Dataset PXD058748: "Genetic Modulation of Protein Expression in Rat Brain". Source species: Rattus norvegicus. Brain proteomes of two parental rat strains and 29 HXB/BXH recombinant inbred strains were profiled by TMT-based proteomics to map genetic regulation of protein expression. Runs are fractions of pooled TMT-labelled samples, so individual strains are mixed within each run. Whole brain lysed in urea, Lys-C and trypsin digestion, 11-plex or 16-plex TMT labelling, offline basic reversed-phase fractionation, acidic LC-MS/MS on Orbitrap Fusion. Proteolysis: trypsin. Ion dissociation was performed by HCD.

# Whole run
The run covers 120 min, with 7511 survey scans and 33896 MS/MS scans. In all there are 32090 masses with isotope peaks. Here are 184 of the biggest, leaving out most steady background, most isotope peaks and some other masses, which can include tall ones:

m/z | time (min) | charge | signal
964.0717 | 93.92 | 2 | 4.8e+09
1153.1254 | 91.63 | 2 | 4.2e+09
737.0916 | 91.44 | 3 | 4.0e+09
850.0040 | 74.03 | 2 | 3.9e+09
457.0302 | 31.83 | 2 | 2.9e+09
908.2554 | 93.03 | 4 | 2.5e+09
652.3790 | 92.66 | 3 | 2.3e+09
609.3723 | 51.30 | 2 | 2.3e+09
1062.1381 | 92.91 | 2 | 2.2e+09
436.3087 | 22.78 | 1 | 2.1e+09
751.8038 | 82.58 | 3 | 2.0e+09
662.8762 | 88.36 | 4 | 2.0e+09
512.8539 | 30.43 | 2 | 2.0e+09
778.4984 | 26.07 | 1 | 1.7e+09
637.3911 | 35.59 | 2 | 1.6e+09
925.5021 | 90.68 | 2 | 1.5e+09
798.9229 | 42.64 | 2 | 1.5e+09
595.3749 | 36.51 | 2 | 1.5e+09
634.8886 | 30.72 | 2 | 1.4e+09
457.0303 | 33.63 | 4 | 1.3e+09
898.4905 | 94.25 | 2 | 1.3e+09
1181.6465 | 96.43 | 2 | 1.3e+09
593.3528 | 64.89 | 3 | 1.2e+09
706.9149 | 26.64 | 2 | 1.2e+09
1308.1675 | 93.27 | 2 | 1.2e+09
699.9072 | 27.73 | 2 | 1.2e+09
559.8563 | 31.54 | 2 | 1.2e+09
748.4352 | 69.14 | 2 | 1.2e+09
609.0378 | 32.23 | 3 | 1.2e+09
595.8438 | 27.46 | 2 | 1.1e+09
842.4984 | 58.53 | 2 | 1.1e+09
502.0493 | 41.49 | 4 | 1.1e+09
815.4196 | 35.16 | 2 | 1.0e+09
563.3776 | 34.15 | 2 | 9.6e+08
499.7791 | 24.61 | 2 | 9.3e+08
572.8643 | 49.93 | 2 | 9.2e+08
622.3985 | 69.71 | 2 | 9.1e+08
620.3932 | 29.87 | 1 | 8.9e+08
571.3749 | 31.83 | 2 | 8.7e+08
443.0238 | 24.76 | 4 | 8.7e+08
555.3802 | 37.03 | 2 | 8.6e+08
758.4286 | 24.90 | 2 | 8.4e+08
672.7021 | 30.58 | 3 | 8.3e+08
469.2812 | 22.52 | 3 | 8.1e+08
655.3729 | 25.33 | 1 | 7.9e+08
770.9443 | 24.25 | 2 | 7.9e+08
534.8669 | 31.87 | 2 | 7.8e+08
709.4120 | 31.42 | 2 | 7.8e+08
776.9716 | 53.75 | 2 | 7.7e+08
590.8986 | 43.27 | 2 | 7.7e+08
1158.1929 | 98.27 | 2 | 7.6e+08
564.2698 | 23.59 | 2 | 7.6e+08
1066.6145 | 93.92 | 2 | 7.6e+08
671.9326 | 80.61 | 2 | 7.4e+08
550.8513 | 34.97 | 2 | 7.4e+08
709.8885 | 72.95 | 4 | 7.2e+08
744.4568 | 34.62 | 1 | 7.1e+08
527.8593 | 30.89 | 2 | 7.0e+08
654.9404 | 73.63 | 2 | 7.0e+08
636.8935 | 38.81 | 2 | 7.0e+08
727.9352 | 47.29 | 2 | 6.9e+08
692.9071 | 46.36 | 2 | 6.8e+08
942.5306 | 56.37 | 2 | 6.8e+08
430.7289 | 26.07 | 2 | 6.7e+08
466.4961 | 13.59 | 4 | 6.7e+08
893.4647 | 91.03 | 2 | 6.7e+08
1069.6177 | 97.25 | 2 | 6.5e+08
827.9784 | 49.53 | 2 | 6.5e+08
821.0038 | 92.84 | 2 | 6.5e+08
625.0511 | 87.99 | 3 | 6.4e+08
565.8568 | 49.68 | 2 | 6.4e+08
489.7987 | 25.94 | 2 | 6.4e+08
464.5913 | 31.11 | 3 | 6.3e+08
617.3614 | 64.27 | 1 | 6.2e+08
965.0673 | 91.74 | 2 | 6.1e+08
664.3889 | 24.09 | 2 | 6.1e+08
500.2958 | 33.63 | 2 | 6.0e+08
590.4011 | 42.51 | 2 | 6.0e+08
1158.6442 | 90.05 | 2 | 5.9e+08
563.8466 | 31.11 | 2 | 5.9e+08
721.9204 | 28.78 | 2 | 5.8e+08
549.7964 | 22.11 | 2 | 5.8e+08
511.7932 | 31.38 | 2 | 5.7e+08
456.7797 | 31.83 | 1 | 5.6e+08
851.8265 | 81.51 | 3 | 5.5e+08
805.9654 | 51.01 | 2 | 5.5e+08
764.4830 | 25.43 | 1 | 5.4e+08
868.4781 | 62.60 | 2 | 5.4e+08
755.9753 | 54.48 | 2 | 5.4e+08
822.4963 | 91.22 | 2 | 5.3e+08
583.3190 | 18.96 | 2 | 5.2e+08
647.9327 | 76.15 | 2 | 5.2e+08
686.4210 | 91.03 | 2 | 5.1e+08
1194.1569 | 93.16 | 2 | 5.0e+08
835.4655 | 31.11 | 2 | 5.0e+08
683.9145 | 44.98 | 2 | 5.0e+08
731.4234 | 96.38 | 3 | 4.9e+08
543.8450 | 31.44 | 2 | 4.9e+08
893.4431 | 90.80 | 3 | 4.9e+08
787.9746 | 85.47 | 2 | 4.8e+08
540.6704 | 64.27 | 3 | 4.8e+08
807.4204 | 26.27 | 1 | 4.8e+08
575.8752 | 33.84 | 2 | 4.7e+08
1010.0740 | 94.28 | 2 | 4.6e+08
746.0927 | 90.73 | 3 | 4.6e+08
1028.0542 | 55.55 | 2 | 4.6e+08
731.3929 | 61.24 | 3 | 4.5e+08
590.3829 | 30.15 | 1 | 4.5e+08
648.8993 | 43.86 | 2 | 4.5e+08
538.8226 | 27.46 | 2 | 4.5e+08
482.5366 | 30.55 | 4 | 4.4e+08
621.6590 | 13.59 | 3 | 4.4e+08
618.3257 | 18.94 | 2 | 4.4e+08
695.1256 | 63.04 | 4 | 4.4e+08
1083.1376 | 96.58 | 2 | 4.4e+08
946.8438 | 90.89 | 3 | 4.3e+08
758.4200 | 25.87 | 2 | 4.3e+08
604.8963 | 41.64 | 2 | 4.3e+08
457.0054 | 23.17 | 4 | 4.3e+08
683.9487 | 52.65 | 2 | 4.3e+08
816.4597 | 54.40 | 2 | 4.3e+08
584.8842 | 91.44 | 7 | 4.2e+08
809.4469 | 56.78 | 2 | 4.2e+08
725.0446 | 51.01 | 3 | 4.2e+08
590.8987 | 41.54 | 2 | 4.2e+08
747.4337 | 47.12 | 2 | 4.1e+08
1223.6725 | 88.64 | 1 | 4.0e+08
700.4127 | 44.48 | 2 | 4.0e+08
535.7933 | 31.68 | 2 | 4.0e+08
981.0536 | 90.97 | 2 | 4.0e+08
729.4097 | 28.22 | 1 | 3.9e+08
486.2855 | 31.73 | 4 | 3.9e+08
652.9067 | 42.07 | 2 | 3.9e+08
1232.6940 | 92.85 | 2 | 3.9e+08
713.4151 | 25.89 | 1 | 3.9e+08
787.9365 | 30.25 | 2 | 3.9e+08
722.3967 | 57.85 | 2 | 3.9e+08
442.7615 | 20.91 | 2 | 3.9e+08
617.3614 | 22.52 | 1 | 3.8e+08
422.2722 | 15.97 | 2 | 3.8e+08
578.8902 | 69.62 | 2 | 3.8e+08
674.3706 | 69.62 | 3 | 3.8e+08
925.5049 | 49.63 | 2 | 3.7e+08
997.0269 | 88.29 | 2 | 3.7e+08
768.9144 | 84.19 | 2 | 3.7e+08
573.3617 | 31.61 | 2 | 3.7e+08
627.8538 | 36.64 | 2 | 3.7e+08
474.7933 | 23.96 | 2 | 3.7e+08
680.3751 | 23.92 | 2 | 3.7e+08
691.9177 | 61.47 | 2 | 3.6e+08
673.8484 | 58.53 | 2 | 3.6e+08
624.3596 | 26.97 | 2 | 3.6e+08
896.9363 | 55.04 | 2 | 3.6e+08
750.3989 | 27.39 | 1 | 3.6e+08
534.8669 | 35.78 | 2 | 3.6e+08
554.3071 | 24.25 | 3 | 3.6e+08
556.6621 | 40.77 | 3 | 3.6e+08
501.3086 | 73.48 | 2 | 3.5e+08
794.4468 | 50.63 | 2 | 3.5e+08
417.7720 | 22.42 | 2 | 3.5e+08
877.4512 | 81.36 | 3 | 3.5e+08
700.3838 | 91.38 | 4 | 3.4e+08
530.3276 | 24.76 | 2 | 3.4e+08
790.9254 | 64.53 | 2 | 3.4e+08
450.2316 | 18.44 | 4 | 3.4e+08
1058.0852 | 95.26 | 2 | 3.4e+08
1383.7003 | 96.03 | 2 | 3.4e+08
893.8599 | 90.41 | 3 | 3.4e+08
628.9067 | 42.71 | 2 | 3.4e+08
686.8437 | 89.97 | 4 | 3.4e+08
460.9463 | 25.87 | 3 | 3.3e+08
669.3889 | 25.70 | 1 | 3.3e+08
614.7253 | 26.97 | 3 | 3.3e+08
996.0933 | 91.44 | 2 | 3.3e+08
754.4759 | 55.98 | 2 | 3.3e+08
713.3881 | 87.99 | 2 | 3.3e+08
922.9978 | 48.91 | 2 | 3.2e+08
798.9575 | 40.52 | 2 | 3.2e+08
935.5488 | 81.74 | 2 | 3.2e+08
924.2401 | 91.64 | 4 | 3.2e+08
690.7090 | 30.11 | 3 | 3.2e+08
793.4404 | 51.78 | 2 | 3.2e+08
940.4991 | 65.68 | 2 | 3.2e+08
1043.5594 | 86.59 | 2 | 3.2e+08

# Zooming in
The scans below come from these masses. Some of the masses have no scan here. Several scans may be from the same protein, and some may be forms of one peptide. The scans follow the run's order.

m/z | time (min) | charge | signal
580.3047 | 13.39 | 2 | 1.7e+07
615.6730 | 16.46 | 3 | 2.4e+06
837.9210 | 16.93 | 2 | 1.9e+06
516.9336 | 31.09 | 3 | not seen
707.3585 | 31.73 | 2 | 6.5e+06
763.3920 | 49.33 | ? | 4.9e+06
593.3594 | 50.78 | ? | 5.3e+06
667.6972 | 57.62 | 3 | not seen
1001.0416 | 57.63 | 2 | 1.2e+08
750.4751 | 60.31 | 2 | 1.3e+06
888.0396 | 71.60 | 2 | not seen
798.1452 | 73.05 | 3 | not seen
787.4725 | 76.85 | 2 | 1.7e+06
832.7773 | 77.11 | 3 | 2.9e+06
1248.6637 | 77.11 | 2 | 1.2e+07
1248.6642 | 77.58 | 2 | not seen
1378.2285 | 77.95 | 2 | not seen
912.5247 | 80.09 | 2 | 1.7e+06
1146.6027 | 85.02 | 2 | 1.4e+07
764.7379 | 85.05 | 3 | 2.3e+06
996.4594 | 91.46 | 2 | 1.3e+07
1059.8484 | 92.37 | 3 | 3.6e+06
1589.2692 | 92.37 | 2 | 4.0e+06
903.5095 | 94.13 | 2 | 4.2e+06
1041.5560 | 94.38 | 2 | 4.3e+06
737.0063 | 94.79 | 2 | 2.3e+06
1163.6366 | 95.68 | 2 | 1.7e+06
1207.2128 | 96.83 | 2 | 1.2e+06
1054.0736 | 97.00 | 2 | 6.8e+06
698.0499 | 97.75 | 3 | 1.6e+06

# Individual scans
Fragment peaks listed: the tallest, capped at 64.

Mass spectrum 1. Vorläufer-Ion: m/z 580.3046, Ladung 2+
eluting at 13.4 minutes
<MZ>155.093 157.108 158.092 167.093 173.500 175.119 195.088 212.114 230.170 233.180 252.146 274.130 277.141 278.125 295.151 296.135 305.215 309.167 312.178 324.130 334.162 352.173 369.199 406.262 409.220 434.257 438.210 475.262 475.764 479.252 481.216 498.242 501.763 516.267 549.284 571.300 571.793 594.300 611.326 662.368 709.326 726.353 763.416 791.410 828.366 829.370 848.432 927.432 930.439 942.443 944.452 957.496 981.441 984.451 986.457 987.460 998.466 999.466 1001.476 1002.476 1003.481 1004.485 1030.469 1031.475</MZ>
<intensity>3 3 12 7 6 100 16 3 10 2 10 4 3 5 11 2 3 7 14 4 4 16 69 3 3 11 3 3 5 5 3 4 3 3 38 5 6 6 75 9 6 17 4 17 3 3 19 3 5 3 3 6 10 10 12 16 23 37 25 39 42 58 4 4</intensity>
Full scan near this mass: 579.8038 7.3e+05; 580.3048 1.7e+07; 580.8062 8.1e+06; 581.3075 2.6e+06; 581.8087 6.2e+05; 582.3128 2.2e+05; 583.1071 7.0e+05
Peak labels:
mz,ion
175.12,y1
312.18,y2
369.20,y3
498.24,y4
611.33,y5
726.35,y6
434.26,b1
549.28,b2
662.37,b3
791.41,b4
848.43,b5
157.11,y1-H2O
158.09,y1-NH3
295.15,y2-NH3
352.17,y3-NH3
481.22,y4-NH3
594.30,y5-NH3
709.33,y6-NH3
406.26,a1
763.42,a4
571.30,precursor-H2O++
571.79,precursor-NH3++
167.09,internal GH-CO
195.09,internal GH
324.13,internal EGH
305.22,whole tag
Suggested sequence: (tmtpro)-EDLEGHR (prob. 0.99)
From: Sodium-driven chloride bicarbonate exchanger (Slc4a10, Q80ZA5)

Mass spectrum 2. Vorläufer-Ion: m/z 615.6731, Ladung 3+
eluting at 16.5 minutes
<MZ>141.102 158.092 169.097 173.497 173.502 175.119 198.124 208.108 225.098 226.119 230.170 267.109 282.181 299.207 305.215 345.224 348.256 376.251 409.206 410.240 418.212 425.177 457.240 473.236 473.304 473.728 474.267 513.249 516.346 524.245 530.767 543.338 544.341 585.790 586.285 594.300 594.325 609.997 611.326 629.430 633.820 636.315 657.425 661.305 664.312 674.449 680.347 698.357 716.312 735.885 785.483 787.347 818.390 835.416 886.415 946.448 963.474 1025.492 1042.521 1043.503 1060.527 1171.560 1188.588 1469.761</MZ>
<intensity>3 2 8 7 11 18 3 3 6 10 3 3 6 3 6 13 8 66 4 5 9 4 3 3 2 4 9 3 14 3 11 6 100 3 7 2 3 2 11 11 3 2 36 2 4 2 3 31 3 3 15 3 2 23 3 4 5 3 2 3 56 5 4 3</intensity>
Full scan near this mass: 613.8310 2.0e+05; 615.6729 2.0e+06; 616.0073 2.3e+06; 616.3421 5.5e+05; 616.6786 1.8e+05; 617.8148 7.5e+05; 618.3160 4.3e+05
Peak labels:
mz,ion
175.12,y1
345.22,y3
474.27,y4
611.33,y5
698.36,y6
835.42,y7
418.21,y7++
963.47,y8
1060.53,y9
530.77,y9++
1188.59,y10
1469.76,y13
376.25,b1
473.30,b2
544.34,b3
657.43,b4
785.48,b5
158.09,y1-NH3
457.24,y4-NH3
594.30,y5-NH3
680.35,y6-H2O
818.39,y7-NH3
409.21,y7-H2O++
946.45,y8-NH3
473.24,y8-H2O++
473.73,y8-NH3++
1042.52,y9-H2O
1043.50,y9-NH3
1171.56,y10-NH3
585.79,y10-H2O++
586.29,y10-NH3++
348.26,a1
516.35,a3
629.43,a4
610.00,precursor-NH3+++
141.10,internal PA-CO
169.10,internal PA
198.12,internal QP-CO
225.10,internal HS
226.12,internal QP
267.11,internal HE
282.18,internal PAI
410.24,internal PAIQ
425.18,internal SHEA
716.31,internal PQHSHE
305.22,whole tag
Suggested sequence: (tmtpro)-APAIQPQHSHEAVR (prob. 0.99)
From: Protein FAM131B (Fam131b, Q568Z1)

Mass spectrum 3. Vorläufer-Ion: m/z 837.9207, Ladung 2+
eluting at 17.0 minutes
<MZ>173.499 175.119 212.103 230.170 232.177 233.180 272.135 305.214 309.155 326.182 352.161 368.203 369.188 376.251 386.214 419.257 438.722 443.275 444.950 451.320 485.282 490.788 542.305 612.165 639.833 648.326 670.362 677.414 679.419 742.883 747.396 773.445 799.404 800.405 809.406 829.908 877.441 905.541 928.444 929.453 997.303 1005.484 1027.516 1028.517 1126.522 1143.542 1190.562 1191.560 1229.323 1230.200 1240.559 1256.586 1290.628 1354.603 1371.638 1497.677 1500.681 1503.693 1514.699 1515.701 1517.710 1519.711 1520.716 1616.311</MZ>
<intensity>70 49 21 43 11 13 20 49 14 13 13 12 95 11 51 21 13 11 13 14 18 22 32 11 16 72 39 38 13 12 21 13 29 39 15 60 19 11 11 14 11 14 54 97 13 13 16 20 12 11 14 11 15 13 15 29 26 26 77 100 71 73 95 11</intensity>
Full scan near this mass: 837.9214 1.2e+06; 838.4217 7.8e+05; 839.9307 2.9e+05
Peak labels:
mz,ion
175.12,y1
386.21,y3
485.28,y4
542.31,y5
670.36,y6
799.40,y7
928.44,y8
1027.52,y9
1256.59,y11
419.26,b1
648.33,b3
747.40,b4
1005.48,b6
1190.56,b8
272.14,y2-NH3
368.20,y3-H2O
369.19,y3-NH3
305.21,whole tag
1191.56,b8 M+1
Suggested sequence: (tmtpro)-NNDVEEQGVPNR (prob. 0.99)
From: Golgi integral membrane protein 4 (Golim4, Q5BJK8)

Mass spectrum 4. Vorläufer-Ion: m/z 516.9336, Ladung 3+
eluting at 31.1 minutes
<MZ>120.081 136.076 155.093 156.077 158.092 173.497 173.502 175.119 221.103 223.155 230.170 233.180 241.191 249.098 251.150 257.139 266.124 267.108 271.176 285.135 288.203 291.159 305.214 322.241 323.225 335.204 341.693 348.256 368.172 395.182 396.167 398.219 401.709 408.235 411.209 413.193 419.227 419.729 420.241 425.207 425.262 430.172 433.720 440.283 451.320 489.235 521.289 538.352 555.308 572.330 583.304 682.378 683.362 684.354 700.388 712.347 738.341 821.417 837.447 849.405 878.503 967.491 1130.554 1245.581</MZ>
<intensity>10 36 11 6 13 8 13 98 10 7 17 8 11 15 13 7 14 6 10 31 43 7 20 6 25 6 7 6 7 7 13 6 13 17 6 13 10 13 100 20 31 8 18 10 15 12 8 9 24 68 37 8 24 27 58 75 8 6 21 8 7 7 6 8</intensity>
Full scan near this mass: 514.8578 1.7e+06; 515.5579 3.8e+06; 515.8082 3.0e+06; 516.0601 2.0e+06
Peak labels:
mz,ion
175.12,y1
288.20,y2
425.26,y3
572.33,y4
700.39,y5
837.45,y6
419.23,y6++
420.24,b1
583.30,b2
712.35,b3
849.41,b4
425.21,b4++
489.24,b5++
158.09,y1-NH3
271.18,y2-NH3
408.24,y3-NH3
683.36,y5-NH3
555.31,a2
684.35,a3
223.16,internal HL-CO
249.10,internal EH-H2O
251.15,internal HL
257.14,internal FH-CO
266.12,internal HQ
267.11,internal EH
285.14,internal FH
398.22,internal FHL
413.19,internal HQF
430.17,internal YEH
120.08,imm(F)
136.08,imm(Y)
305.21,whole tag
Suggested sequence: (tmtpro)-DYEHQFHLR (prob. 0.99)
From: Rab GTPase-binding effector protein 1 (Rabep1, O35550)

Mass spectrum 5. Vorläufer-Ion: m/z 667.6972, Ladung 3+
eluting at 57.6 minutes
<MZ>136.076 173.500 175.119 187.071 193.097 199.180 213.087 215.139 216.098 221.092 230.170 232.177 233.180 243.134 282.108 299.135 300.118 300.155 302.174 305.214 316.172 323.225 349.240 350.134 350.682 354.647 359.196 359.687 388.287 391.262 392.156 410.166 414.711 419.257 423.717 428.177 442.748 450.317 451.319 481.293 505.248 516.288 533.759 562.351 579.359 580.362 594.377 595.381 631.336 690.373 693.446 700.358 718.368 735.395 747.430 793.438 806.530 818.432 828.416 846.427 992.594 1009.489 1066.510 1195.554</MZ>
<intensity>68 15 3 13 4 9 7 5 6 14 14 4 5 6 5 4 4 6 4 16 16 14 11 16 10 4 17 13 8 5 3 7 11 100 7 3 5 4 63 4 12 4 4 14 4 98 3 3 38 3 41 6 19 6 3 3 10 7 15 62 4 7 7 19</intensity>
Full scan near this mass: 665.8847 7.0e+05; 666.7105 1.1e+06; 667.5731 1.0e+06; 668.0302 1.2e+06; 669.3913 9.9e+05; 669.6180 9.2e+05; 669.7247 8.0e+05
Peak labels:
mz,ion
451.32,y1
580.36,y2
693.45,y3
806.53,y4
992.59,y6
419.26,b1
631.34,b3
718.37,b4
846.43,b5
1009.49,b6
1066.51,b7
1195.55,b8
562.35,y2-H2O
700.36,b4-H2O
828.42,b5-H2O
391.26,a1
690.37,a4
818.43,a5
187.07,internal GE
193.10,internal YG-CO
213.09,internal PD
215.14,internal EL-CO
216.10,internal SQ
221.09,internal YG
243.13,internal EL
282.11,internal PDS-H2O
300.12,internal PDS
300.16,internal GEL
350.13,internal YGE
428.18,internal PDSQ
136.08,imm(Y)
305.21,whole tag
Suggested sequence: (tmtpro)-NPDSQYGELIEK(tmtpro) (prob. 0.99)
From: UMP-CMP kinase (Cmpk1, Q4KM73)

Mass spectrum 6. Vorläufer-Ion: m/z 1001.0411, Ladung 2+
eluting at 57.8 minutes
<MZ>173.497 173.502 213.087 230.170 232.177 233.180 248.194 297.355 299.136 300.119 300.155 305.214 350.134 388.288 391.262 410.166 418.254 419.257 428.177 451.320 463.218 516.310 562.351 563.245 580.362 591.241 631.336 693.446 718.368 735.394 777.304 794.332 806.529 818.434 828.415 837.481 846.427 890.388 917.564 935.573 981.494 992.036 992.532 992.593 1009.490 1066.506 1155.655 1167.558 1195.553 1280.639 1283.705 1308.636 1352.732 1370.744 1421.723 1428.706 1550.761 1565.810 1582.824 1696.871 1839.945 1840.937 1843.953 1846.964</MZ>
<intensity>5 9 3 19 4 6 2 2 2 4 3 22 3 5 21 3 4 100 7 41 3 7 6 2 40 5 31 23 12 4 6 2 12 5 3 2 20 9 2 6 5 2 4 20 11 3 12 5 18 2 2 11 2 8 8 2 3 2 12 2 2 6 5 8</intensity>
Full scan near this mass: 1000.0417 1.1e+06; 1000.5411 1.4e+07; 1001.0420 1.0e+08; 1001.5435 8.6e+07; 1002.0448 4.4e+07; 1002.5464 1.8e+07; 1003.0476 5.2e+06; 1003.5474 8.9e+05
Same neutral mass as scan 5, in a different charge state and at about the same time. Recurring here: that scan's b6, b7, b8, y1, y2, y3, y4 and y6.
Peak labels:
mz,ion
451.32,y1
580.36,y2
693.45,y3
806.53,y4
935.57,y5
992.59,y6
1155.66,y7
1283.71,y8
1370.74,y9
1582.82,y11
419.26,b1
516.31,b2
631.34,b3
718.37,b4
846.43,b5
1009.49,b6
1066.51,b7
1195.55,b8
1308.64,b9
1421.72,b10
1550.76,b11
562.35,y2-H2O
917.56,y5-H2O
1352.73,y9-H2O
1565.81,y11-NH3
828.42,b5-H2O
391.26,a1
818.43,a5
981.49,a6
1167.56,a8
1280.64,a9
992.04,precursor-H2O++
992.53,precursor-NH3++
213.09,internal PD
300.12,internal PDS
300.16,internal GEL
350.13,internal YGE
428.18,internal PDSQ
463.22,internal YGEL
591.24,internal PDSQY
305.21,whole tag
Suggested sequence: (tmtpro)-NPDSQYGELIEK(tmtpro) (prob. 0.99)
From: UMP-CMP kinase (Cmpk1, Q4KM73)

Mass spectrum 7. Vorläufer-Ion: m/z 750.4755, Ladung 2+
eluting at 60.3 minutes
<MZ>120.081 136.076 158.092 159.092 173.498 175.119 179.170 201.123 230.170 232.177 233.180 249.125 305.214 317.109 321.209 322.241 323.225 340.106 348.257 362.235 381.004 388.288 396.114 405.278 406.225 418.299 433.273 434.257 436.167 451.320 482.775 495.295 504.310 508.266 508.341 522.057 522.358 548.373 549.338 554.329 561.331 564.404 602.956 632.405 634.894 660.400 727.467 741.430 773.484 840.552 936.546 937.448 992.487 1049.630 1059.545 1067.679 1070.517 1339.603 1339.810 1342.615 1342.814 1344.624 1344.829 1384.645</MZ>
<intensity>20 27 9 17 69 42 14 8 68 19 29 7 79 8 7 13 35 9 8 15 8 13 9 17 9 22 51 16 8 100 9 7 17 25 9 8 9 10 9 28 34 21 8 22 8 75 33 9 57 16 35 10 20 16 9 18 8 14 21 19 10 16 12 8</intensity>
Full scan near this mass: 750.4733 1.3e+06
Peak labels:
mz,ion
451.32,y1
564.40,y2
727.47,y3
840.55,y4
1067.68,y7
433.27,b1
504.31,b2
561.33,b3
660.40,b4
773.48,b5
936.55,b6
1049.63,b7
405.28,a1
632.41,a4
136.08,imm(Y)
305.21,whole tag
Suggested sequence: (tmtpro)-QAGVIYLK(tmtpro) (prob. 0.95)
From: Importin 7 (Predicted), isoform CRA_c (Ipo7, A6I801)

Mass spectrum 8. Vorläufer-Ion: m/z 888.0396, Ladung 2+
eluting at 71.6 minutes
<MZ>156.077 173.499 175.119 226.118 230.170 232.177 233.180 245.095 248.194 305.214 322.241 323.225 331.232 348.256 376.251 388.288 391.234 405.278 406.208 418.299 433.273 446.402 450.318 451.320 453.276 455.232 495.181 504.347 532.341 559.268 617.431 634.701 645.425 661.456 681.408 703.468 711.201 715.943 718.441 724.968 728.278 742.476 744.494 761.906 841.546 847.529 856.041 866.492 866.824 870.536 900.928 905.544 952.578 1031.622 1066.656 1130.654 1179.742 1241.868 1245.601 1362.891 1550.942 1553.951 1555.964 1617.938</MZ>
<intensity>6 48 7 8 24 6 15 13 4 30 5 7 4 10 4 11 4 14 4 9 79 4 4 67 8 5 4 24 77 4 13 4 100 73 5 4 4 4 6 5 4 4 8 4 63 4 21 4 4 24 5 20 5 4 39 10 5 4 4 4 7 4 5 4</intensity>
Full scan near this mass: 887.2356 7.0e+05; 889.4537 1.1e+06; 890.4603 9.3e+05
Peak labels:
mz,ion
451.32,y1
661.46,y3
905.54,y5
453.28,y5++
1130.65,y7
433.27,b1
532.34,b2
645.43,b3
742.48,b4
870.54,b5
744.49,y4-CH4SO
841.55,y5-CH4SO
1066.66,y7-CH4SO
1179.74,y8-CH4SO
405.28,a1
504.35,a2
617.43,a3
856.04,precursor-CH4SO++
226.12,internal PQ
245.10,internal PM(ox)
455.23,internal PM(ox)PI
305.21,whole tag
Suggested sequence: (tmtpro)-QVLPQPM(ox)PIK(tmtpro) (prob. 0.98)
From: Rabphilin-3A (Rph3a, P47709)

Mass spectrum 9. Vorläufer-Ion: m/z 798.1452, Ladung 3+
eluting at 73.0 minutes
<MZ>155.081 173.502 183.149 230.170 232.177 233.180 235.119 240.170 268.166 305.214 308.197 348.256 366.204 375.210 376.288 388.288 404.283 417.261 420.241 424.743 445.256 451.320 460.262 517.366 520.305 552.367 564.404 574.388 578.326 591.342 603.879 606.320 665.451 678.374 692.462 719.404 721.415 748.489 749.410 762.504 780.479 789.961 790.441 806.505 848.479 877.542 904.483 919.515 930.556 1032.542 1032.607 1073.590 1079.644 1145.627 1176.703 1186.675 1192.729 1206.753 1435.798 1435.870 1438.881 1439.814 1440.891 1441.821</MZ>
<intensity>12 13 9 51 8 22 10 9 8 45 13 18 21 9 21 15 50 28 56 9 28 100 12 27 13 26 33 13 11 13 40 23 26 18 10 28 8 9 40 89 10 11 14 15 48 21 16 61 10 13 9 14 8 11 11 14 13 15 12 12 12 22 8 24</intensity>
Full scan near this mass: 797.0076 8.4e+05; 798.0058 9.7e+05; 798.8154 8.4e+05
Peak labels:
mz,ion
451.32,y1
552.37,y2
665.45,y3
762.50,y4
1206.75,y8
603.88,y8++
520.31,b2
591.34,b3
678.37,b4
749.41,b5
848.48,b6
919.52,b7
1073.59,b9
1186.68,b10
721.42,a5
268.17,internal VAP
308.20,internal LPP
445.26,internal PPLH
305.21,whole tag
Suggested sequence: (tmtpro)-SQASAVAPGLPPLHPLTK(tmtpro) (prob. 0.99)
From: Segment polarity protein dishevelled homolog DVL-1 (Dvl1, Q9WVB9)

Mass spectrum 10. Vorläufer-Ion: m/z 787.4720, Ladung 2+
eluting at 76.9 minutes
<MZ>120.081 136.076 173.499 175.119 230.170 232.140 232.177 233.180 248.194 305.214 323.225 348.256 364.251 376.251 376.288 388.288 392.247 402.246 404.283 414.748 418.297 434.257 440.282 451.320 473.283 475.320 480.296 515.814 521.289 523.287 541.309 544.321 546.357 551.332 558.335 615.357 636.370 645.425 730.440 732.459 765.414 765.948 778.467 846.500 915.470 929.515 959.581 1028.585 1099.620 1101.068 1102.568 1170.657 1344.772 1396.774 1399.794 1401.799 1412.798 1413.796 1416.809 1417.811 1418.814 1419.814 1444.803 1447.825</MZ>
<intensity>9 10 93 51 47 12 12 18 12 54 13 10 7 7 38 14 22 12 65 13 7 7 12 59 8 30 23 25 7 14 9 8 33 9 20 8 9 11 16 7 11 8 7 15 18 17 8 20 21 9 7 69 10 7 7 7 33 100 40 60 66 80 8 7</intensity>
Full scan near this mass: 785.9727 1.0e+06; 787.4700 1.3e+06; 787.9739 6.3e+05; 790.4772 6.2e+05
Peak labels:
mz,ion
175.12,y1
232.14,y2
402.25,y4
473.28,y5
544.32,y6
615.36,y7
929.52,y10
1028.59,y11
1099.62,y12
1170.66,y13
404.28,b1
475.32,b2
546.36,b3
645.43,b4
732.46,b5
846.50,b6
959.58,b7
541.31,y12-H2O++
376.29,a1
778.47,precursor-H2O++
305.21,whole tag
Suggested sequence: (tmtpro)-VAAVSNIAAAAVGR (prob. 0.99)
From: Pyridoxal-dependent decarboxylase domain-containing protein 1 (Pdxdc1, A0A1W2Q6L1)

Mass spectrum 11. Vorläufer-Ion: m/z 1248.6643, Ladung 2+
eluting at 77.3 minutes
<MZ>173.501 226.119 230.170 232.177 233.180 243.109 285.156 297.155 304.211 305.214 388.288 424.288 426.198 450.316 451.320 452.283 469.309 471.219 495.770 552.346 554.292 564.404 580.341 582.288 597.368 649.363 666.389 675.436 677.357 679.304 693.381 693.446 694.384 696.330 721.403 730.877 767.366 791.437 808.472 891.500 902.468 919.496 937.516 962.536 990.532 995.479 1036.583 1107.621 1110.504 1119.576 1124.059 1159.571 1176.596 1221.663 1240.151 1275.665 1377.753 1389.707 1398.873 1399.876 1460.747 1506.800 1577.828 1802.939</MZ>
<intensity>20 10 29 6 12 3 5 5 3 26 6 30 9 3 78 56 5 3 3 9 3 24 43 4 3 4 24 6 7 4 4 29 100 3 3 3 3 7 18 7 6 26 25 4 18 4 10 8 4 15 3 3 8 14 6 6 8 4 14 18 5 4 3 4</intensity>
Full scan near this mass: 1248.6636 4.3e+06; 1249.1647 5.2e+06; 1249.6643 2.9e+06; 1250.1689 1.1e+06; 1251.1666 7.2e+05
Peak labels:
mz,ion
451.32,y1
564.40,y2
693.45,y3
808.47,y4
937.52,y5
1036.58,y6
1107.62,y7
1221.66,y8
1377.75,y10
1506.80,y11
1577.83,y12
1802.94,y14
452.28,b1
580.34,b2
694.38,b3
791.44,b4
919.50,b5
990.53,b6
1119.58,b7
1176.60,b8
1275.67,b9
1389.71,b10
1460.75,b11
675.44,y3-H2O
677.36,b3-NH3
902.47,b5-NH3
1159.57,b8-NH3
424.29,a1
552.35,a2
666.39,a3
891.50,a5
962.54,a6
1240.15,precursor-NH3++
226.12,internal PQ
243.11,internal QN
285.16,internal VNA
297.16,internal PQA
426.20,internal PQAE
582.29,internal PQAEGV
305.21,whole tag
Suggested sequence: (tmtpro)-FQNPQAEGVNAVEDEIK(tmtpro) (prob. 0.99)
From: AP2-associated protein kinase 1 (Aak1, P0C1X8)

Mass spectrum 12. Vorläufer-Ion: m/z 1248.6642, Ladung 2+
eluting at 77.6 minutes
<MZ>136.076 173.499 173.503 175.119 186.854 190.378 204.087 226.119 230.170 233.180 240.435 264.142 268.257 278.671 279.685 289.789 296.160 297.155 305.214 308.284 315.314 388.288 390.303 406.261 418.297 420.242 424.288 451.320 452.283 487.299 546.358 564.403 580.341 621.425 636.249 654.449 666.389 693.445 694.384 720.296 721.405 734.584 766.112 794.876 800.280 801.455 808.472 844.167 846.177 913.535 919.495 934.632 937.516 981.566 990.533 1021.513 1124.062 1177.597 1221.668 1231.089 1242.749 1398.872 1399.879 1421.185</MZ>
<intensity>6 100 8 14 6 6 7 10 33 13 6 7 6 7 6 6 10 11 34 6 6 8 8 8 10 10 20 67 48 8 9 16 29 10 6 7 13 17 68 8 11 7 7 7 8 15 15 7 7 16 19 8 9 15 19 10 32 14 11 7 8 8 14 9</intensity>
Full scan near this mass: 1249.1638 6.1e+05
The same precursor as scan 11 and at about the same time. The peaks in common include scan 11's b5, b6, y1, y2, y3, y4, y5 and y8.
Peak labels:
mz,ion
451.32,y1
564.40,y2
693.45,y3
808.47,y4
937.52,y5
1221.67,y8
452.28,b1
580.34,b2
694.38,b3
919.50,b5
990.53,b6
424.29,a1
666.39,a3
297.16,internal PQA
305.21,whole tag
Suggested sequence: (tmtpro)-FQNPQAEGVNAVEDEIK(tmtpro) (prob. 0.99)
From: AP2-associated protein kinase 1 (Aak1, P0C1X8)

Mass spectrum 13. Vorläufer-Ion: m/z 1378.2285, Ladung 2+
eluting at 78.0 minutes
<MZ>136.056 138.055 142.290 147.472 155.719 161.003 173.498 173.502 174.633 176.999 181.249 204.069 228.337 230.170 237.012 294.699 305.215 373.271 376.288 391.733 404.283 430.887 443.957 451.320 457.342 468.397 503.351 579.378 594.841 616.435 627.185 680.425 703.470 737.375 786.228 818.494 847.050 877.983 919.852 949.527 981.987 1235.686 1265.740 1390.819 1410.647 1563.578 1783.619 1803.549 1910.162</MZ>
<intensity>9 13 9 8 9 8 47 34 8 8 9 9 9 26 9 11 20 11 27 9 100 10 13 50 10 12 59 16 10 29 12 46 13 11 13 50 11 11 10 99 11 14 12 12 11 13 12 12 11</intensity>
Peak labels:
mz,ion
451.32,y1
579.38,y2
680.43,y3
949.53,y6
404.28,b1
503.35,b2
616.44,b3
703.47,b4
818.49,b5
376.29,a1
305.22,whole tag
Suggested sequence: (tmtpro)-VVISDISSEVGTDEAPGDTQK(tmtpro) (prob. 0.90)
From: non-specific serine/threonine protein kinase (Slk, A6JHQ8)

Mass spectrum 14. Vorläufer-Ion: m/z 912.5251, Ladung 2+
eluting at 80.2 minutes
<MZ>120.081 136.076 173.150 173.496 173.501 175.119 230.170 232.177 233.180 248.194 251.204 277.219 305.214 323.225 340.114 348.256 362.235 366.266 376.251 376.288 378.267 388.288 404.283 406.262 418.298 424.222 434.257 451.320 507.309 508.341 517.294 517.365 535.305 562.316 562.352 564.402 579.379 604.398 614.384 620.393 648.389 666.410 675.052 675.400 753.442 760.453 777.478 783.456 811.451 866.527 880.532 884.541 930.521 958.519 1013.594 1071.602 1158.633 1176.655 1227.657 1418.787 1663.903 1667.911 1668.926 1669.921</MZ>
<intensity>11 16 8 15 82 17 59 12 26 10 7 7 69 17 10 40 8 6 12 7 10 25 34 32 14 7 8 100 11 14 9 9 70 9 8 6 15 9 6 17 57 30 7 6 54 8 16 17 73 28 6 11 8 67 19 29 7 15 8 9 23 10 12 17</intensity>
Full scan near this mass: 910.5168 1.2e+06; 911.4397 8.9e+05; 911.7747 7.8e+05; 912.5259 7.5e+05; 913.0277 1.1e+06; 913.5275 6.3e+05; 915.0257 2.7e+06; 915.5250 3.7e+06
Peak labels:
mz,ion
451.32,y1
579.38,y2
666.41,y3
753.44,y4
866.53,y5
1013.59,y6
1176.66,y7
1418.79,y9
406.26,b1
535.31,b2
648.39,b3
811.45,b4
958.52,b5
1071.60,b6
1158.63,b7
562.35,y2-NH3
517.29,b2-H2O
1227.66,b8-H2O
378.27,a1
620.39,a3
783.46,a4
930.52,a5
424.22,internal LYF
120.08,imm(F)
136.08,imm(Y)
305.21,whole tag
Suggested sequence: (tmtpro)-TELYFLSSQK(tmtpro) (prob. 0.99)
From: ubiquitinyl hydrolase 1 (Usp32, A0ABK0LXJ2)

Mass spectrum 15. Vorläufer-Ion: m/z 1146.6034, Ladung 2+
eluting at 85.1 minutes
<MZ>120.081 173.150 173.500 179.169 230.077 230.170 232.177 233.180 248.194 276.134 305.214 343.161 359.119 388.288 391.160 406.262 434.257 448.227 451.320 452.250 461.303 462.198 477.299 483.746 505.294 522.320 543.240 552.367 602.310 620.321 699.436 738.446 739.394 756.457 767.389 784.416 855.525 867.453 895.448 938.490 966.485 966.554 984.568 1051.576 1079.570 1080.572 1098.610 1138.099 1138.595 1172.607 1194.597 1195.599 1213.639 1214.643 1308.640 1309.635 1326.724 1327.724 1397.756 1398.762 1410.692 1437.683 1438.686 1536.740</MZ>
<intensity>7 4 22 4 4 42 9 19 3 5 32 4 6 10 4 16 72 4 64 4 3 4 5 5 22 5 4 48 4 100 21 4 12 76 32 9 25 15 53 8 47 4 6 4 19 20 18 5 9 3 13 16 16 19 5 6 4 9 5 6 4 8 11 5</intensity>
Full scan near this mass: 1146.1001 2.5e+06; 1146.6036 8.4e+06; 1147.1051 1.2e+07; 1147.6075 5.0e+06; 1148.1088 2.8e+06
Peak labels:
mz,ion
451.32,y1
552.37,y2
699.44,y3
756.46,y4
855.53,y5
984.57,y6
1098.61,y7
1213.64,y8
1326.72,y9
1397.76,y10
434.26,b1
505.29,b2
620.32,b3
767.39,b4
895.45,b5
966.49,b6
1079.57,b7
1194.60,b8
1308.64,b9
1437.68,b10
1536.74,b11
738.45,y4-H2O
966.55,y6-H2O
602.31,b3-H2O
406.26,a1
477.30,a2
739.39,a4
867.45,a5
938.49,a6
1051.58,a7
1138.10,precursor-NH3++
230.08,internal DN
276.13,internal FQ
343.16,internal IDN
359.12,internal DNE
391.16,internal DFQ
462.20,internal ADFQ
120.08,imm(F)
305.21,whole tag
1080.57,b7 M+1
1138.60,precursor-NH3++ M+1
1195.60,b8 M+1
1214.64,y8 M+1
1309.64,b9 M+1
1398.76,y10 M+1
1438.69,b10 M+1
Suggested sequence: (tmtpro)-EADFQAIDNEVGFTK(tmtpro) (prob. 0.99)
From: non-specific serine/threonine protein kinase (Slk, A6JHQ8)

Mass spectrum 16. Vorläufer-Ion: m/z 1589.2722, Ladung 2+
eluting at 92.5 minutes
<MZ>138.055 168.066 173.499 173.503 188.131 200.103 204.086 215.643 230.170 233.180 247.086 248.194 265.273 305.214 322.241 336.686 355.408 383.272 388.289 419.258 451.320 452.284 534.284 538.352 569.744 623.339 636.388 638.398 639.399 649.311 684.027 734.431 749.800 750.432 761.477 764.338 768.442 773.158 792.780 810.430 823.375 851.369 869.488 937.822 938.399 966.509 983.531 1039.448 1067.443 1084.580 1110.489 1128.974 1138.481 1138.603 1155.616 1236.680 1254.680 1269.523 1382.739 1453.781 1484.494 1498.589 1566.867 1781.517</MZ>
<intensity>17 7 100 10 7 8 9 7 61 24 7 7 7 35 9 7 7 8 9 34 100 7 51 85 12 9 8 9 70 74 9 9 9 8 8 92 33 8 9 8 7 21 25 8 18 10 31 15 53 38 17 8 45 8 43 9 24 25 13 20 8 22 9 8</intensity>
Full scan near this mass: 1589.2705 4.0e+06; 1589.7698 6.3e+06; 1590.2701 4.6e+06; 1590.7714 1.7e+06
Peak labels:
mz,ion
451.32,y1
538.35,y2
639.40,y3
768.44,y4
869.49,y5
983.53,y6
1084.58,y7
1155.62,y8
1254.68,y9
1382.74,y10
1453.78,y11
1566.87,y12
419.26,b1
534.28,b2
649.31,b3
764.34,b4
851.37,b5
938.40,b6
1067.44,b7
1138.48,b8
1269.52,b9
1498.59,b11
750.43,y4-H2O
966.51,y6-NH3
1236.68,y9-H2O
823.38,a5
1039.45,a7
1110.49,a8
200.10,internal AQ
305.21,whole tag
Suggested sequence: (tmtpro)-NDDDSSEAMNDILAQVATNTETSK(tmtpro) (prob. 0.99)
From: AP-1 complex subunit gamma (Ap1g1, A0A8I5Y697)

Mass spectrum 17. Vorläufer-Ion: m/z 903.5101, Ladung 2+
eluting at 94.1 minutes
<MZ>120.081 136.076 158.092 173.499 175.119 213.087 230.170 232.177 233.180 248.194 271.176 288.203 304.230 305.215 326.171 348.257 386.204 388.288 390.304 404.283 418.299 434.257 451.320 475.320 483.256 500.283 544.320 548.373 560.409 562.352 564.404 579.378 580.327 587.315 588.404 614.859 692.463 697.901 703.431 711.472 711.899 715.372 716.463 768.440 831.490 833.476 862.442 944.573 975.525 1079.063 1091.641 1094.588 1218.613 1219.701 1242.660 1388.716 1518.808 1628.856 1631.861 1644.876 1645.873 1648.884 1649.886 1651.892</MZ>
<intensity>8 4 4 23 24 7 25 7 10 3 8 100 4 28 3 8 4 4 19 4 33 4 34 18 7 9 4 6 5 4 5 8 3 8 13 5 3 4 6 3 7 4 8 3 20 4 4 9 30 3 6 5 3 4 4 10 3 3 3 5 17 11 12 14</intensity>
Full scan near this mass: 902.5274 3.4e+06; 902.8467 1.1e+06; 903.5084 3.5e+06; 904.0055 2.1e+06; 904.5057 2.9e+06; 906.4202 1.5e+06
Peak labels:
mz,ion
175.12,y1
288.20,y2
500.28,y4
587.32,y5
715.37,y6
862.44,y7
975.53,y8
1218.61,y10
1388.72,y12
418.30,b1
475.32,b2
588.40,b3
716.46,b4
831.49,b5
944.57,b6
1091.64,b7
1219.70,b8
1518.81,b11
158.09,y1-NH3
271.18,y2-NH3
386.20,y3-NH3
483.26,y4-NH3
390.30,a1
560.41,a3
213.09,internal PD
326.17,internal PDL
120.08,imm(F)
305.22,whole tag
Suggested sequence: (tmtpro)-LGLQDLFQSPDLR (prob. 0.99)
From: Serpin family F member 2 (Serpinf2, A0A8I6AQI7)

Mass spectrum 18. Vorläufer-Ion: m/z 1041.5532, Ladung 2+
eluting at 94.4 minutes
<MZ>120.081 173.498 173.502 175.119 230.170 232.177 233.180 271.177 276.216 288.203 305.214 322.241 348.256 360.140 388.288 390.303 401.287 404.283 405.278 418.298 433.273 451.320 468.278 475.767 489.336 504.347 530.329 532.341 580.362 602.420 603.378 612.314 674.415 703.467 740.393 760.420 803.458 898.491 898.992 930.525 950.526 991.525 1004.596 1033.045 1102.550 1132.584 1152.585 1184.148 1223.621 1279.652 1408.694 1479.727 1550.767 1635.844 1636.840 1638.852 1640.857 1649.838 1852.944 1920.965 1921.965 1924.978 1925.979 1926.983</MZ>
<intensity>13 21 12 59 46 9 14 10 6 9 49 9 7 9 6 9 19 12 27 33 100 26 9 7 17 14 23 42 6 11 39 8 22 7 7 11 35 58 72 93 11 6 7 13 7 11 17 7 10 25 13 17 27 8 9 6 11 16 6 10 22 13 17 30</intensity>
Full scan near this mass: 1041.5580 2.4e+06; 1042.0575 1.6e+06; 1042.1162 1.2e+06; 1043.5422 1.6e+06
Peak labels:
mz,ion
175.12,y1
288.20,y2
401.29,y3
530.33,y4
760.42,y6
930.53,y8
1132.58,y10
1279.65,y11
1408.69,y12
1479.73,y13
1550.77,y14
1649.84,y15
433.27,b1
532.34,b2
603.38,b3
674.42,b4
803.46,b5
950.53,b6
1152.59,b8
1223.62,b9
271.18,y2-NH3
405.28,a1
504.35,a2
1033.05,precursor-NH3++
360.14,internal TEE
120.08,imm(F)
305.21,whole tag
Suggested sequence: (tmtpro)-QVAAEFSDAVTEEILR (prob. 0.99)
From: Prolyl 3-hydroxylase OGFOD1 (Ogfod1, A0ABK0M6J4)

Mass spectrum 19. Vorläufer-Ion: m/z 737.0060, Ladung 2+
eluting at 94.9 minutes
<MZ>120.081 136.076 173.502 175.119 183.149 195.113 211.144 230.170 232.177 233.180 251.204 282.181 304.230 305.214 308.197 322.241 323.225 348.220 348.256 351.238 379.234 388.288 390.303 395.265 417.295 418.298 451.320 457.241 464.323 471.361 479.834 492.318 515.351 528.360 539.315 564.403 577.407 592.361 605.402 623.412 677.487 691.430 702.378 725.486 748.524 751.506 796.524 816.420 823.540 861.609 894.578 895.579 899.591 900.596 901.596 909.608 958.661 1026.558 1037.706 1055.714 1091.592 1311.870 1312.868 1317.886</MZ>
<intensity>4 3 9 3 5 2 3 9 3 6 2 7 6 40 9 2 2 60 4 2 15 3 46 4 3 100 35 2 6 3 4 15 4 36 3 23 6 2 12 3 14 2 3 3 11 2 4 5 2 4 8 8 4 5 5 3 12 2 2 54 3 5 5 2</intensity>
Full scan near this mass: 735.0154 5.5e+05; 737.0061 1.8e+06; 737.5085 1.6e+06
Peak labels:
mz,ion
451.32,y1
564.40,y2
677.49,y3
748.52,y4
861.61,y5
958.66,y6
479.83,y6++
1055.71,y7
528.36,y7++
418.30,b1
515.35,b2
725.49,b4
796.52,b5
909.61,b6
390.30,a1
183.15,internal PL-CO
195.11,internal PP
211.14,internal PL
282.18,internal PLA
308.20,internal PPL
379.23,internal PPLA
395.27,internal PLAL
492.32,internal PPLAL
605.40,internal PPLALL
305.21,whole tag
Suggested sequence: (tmtpro)-LPPLALLK(tmtpro) (prob. 0.99)
From: Serpin family F member 2 (Serpinf2, A0A8I6AQI7)

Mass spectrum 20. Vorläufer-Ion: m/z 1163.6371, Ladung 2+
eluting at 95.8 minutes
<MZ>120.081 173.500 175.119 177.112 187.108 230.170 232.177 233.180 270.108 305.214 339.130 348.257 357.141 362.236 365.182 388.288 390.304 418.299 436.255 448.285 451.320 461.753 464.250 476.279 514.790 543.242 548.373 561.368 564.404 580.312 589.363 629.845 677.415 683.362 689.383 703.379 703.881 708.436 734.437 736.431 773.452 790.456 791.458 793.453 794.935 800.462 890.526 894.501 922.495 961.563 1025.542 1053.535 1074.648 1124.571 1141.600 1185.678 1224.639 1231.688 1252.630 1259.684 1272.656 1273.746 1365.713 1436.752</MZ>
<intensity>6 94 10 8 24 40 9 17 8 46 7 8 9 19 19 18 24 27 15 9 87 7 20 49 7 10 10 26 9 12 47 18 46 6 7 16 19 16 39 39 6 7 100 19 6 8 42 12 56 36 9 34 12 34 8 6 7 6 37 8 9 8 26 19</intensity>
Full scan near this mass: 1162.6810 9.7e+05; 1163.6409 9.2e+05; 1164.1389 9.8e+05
Peak labels:
mz,ion
451.32,y1
677.42,y3
734.44,y4
791.46,y5
890.53,y6
961.56,y7
1074.65,y8
1273.75,y10
362.24,b1
476.28,b2
589.36,b3
736.43,b4
793.45,b5
922.50,b6
1053.54,b7
1124.57,b8
1252.63,b9
1365.71,b10
1436.75,b11
773.45,y5-H2O
1185.68,y9-NH3
448.29,a2
561.37,a3
708.44,a4
894.50,a6
1025.54,a7
1224.64,a9
120.08,imm(F)
305.21,whole tag
Suggested sequence: (tmtpro)-GNLFGEMAQLAVGGPEK(tmtpro) (prob. 0.99)
From: RCR-type E3 ubiquitin transferase (Mycbp2, A0A8I6A2N3)

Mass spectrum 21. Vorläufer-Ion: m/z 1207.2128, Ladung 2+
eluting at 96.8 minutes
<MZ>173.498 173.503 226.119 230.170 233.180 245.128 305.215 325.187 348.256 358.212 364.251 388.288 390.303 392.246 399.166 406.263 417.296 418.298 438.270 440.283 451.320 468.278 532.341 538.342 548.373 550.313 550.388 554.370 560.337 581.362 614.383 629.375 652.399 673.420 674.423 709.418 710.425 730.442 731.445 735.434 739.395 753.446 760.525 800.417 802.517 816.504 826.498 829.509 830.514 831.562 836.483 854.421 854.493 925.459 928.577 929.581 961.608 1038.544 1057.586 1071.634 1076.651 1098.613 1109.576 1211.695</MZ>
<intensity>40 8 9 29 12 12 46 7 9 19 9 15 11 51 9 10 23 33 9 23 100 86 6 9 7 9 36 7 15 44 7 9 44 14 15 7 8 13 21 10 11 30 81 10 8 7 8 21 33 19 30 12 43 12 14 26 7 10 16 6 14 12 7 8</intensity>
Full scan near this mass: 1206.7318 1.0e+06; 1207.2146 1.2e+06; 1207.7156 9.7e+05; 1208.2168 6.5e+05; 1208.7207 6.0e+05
Peak labels:
mz,ion
451.32,y1
550.39,y2
760.53,y4
831.56,y5
468.28,b1
581.36,b2
652.40,b3
753.45,b4
854.49,b5
1098.61,b7
1211.70,b8
1071.63,y7-H2O
735.43,b4-H2O
836.48,b5-H2O
440.28,a1
826.50,a5
245.13,internal PF
358.21,internal PFL
305.22,whole tag
Suggested sequence: (tmtpro)-YLATTPFLLEEAPIVK(tmtpro) (prob. 0.99)
From: Transient receptor potential cation channel subfamily M member 3 (Trpm3, A0A8I6ALW5)

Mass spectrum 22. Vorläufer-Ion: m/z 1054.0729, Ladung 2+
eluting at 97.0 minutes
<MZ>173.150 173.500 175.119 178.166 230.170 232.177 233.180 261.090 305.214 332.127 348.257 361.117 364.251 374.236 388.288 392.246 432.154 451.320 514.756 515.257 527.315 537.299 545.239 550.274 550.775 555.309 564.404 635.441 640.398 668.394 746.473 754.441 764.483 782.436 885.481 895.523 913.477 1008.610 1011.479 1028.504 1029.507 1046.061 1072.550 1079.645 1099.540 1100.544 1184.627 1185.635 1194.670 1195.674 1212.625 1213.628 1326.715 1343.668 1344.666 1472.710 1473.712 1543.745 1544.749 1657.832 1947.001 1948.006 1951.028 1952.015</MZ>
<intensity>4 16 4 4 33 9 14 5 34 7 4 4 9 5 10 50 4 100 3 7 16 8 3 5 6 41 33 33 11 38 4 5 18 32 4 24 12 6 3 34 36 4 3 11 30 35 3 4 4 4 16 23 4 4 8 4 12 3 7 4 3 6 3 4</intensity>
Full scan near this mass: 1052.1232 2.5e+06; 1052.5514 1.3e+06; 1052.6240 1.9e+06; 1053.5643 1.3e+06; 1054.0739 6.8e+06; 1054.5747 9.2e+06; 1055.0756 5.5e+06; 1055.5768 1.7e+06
Peak labels:
mz,ion
451.32,y1
564.40,y2
635.44,y3
764.48,y4
895.52,y5
1008.61,y6
1079.65,y7
1194.67,y8
392.25,b1
555.31,b2
668.39,b3
782.44,b4
913.48,b5
1028.50,b6
1099.54,b7
1212.63,b8
1343.67,b9
1472.71,b10
1543.75,b11
746.47,y4-H2O
537.30,b2-H2O
1011.48,b6-NH3
364.25,a1
527.32,a2
640.40,a3
754.44,a4
885.48,a5
1184.63,a8
261.09,internal ME
332.13,internal MEA
361.12,internal NMD
432.15,internal NMDA
305.21,whole tag
1029.51,b6 M+1
1100.54,b7 M+1
1185.64,a8 M+1
1195.67,y8 M+1
1213.63,b8 M+1
Suggested sequence: (tmtpro)-SYLNMDAIMEAIK(tmtpro) (prob. 0.99)
From: Propionyl-CoA carboxylase alpha chain, mitochondrial (Pcca, P14882)

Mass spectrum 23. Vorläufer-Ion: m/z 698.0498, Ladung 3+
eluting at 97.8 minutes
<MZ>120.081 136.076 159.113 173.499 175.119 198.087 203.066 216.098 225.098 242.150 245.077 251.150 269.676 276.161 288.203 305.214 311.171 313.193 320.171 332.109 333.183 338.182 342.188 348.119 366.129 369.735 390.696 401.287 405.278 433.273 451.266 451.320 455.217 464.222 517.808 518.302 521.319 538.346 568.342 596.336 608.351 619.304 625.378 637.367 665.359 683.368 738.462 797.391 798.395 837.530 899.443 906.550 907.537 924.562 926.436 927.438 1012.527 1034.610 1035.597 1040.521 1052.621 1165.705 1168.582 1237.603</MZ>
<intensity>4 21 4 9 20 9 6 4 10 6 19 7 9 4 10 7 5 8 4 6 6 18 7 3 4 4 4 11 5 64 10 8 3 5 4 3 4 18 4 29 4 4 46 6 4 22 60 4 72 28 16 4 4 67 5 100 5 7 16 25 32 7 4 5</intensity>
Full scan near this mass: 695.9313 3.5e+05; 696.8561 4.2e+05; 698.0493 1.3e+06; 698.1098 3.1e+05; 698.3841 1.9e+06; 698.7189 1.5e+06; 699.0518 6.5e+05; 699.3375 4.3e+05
Peak labels:
mz,ion
175.12,y1
288.20,y2
401.29,y3
538.35,y4
269.68,y4++
625.38,y5
313.19,y5++
738.46,y6
369.74,y6++
837.53,y7
924.56,y8
1052.62,y9
1165.71,y10
433.27,b1
596.34,b2
683.37,b3
798.40,b4
927.44,b5
1040.52,b6
1168.58,b7
521.32,y4-NH3
608.35,y5-NH3
906.55,y8-H2O
907.54,y8-NH3
1034.61,y9-H2O
1035.60,y9-NH3
517.81,y9-H2O++
518.30,y9-NH3++
665.36,b3-H2O
1237.60,b8-H2O
405.28,a1
568.34,a2
899.44,a5
1012.53,a6
198.09,internal QS-H2O
203.07,internal SD
216.10,internal QS
225.10,internal SH
242.15,internal LQ
245.08,internal DE
251.15,internal HL
320.17,internal ISH-H2O
332.11,internal SDE
338.18,internal ISH
348.12,internal YSD-H2O
366.13,internal YSD
451.27,internal ISHL
136.08,imm(Y)
305.21,whole tag
Suggested sequence: (tmtpro)-QYSDELQSVISHLLR (prob. 0.99)
From: Sorting nexin-4 (Snx4, A0A8I6AAD8)

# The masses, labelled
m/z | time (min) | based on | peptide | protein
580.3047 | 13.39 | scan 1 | (tmtpro)-EDLEGHR | Slc4a10
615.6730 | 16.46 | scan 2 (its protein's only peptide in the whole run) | (tmtpro)-APAIQPQHSHEAVR | Fam131b (rests on one peptide)
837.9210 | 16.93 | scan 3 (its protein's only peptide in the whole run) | (tmtpro)-NNDVEEQGVPNR | Golim4 (rests on one peptide)
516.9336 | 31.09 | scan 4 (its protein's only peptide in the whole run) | (tmtpro)-DYEHQFHLR | Rabep1 (rests on one peptide)
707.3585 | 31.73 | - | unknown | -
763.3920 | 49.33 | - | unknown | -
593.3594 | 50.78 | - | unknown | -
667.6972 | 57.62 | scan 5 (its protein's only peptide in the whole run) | (tmtpro)-NPDSQYGELIEK(tmtpro) | Cmpk1 (rests on one peptide)
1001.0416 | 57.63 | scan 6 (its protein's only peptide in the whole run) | (tmtpro)-NPDSQYGELIEK(tmtpro) | Cmpk1 (rests on one peptide)
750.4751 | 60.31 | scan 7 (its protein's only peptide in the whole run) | (tmtpro)-QAGVIYLK(tmtpro) | Ipo7 (rests on one peptide)
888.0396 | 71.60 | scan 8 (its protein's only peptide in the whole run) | (tmtpro)-QVLPQPM(ox)PIK(tmtpro) | Rph3a (rests on one peptide)
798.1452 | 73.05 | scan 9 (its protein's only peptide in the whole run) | (tmtpro)-SQASAVAPGLPPLHPLTK(tmtpro) | Dvl1 (rests on one peptide)
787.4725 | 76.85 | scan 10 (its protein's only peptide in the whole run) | (tmtpro)-VAAVSNIAAAAVGR | Pdxdc1 (rests on one peptide)
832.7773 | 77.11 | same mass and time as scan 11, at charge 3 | (tmtpro)-FQNPQAEGVNAVEDEIK(tmtpro) | Aak1
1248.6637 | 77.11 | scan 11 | (tmtpro)-FQNPQAEGVNAVEDEIK(tmtpro) | Aak1
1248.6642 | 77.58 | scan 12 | (tmtpro)-FQNPQAEGVNAVEDEIK(tmtpro) | Aak1
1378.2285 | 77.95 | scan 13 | (tmtpro)-VVISDISSEVGTDEAPGDTQK(tmtpro) | Slk
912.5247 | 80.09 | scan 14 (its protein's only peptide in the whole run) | (tmtpro)-TELYFLSSQK(tmtpro) | Usp32 (rests on one peptide)
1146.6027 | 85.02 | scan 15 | (tmtpro)-EADFQAIDNEVGFTK(tmtpro) | Slk
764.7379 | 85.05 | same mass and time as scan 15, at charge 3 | (tmtpro)-EADFQAIDNEVGFTK(tmtpro) | Slk
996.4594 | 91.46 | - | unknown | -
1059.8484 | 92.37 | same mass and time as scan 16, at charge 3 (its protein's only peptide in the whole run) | (tmtpro)-NDDDSSEAMNDILAQVATNTETSK(tmtpro) | Ap1g1 (rests on one peptide)
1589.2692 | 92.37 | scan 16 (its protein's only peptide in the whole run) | (tmtpro)-NDDDSSEAMNDILAQVATNTETSK(tmtpro) | Ap1g1 (rests on one peptide)
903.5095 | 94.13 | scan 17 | (tmtpro)-LGLQDLFQSPDLR | Serpinf2
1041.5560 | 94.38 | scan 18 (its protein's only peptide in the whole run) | (tmtpro)-QVAAEFSDAVTEEILR | Ogfod1 (rests on one peptide)
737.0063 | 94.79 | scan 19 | (tmtpro)-LPPLALLK(tmtpro) | Serpinf2
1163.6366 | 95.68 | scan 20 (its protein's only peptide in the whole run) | (tmtpro)-GNLFGEMAQLAVGGPEK(tmtpro) | Mycbp2 (rests on one peptide)
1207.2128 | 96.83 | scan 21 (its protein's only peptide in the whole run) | (tmtpro)-YLATTPFLLEEAPIVK(tmtpro) | Trpm3 (rests on one peptide)
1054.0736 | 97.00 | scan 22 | (tmtpro)-SYLNMDAIMEAIK(tmtpro) | Pcca
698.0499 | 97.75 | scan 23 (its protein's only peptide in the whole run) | (tmtpro)-QYSDELQSVISHLLR | Snx4 (rests on one peptide)

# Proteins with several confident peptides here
- Scans 13 and 15: 2 peptides of non-specific serine/threonine protein kinase (Slk, A6JHQ8). These scans cover residues 508-522 and 538-558 of its 1234 residues.
- Scans 17 and 19: 2 peptides of Serpin family F member 2 (Serpinf2, A0A8I6AQI7). These scans cover residues 114-121 and 424-436 of its 561 residues.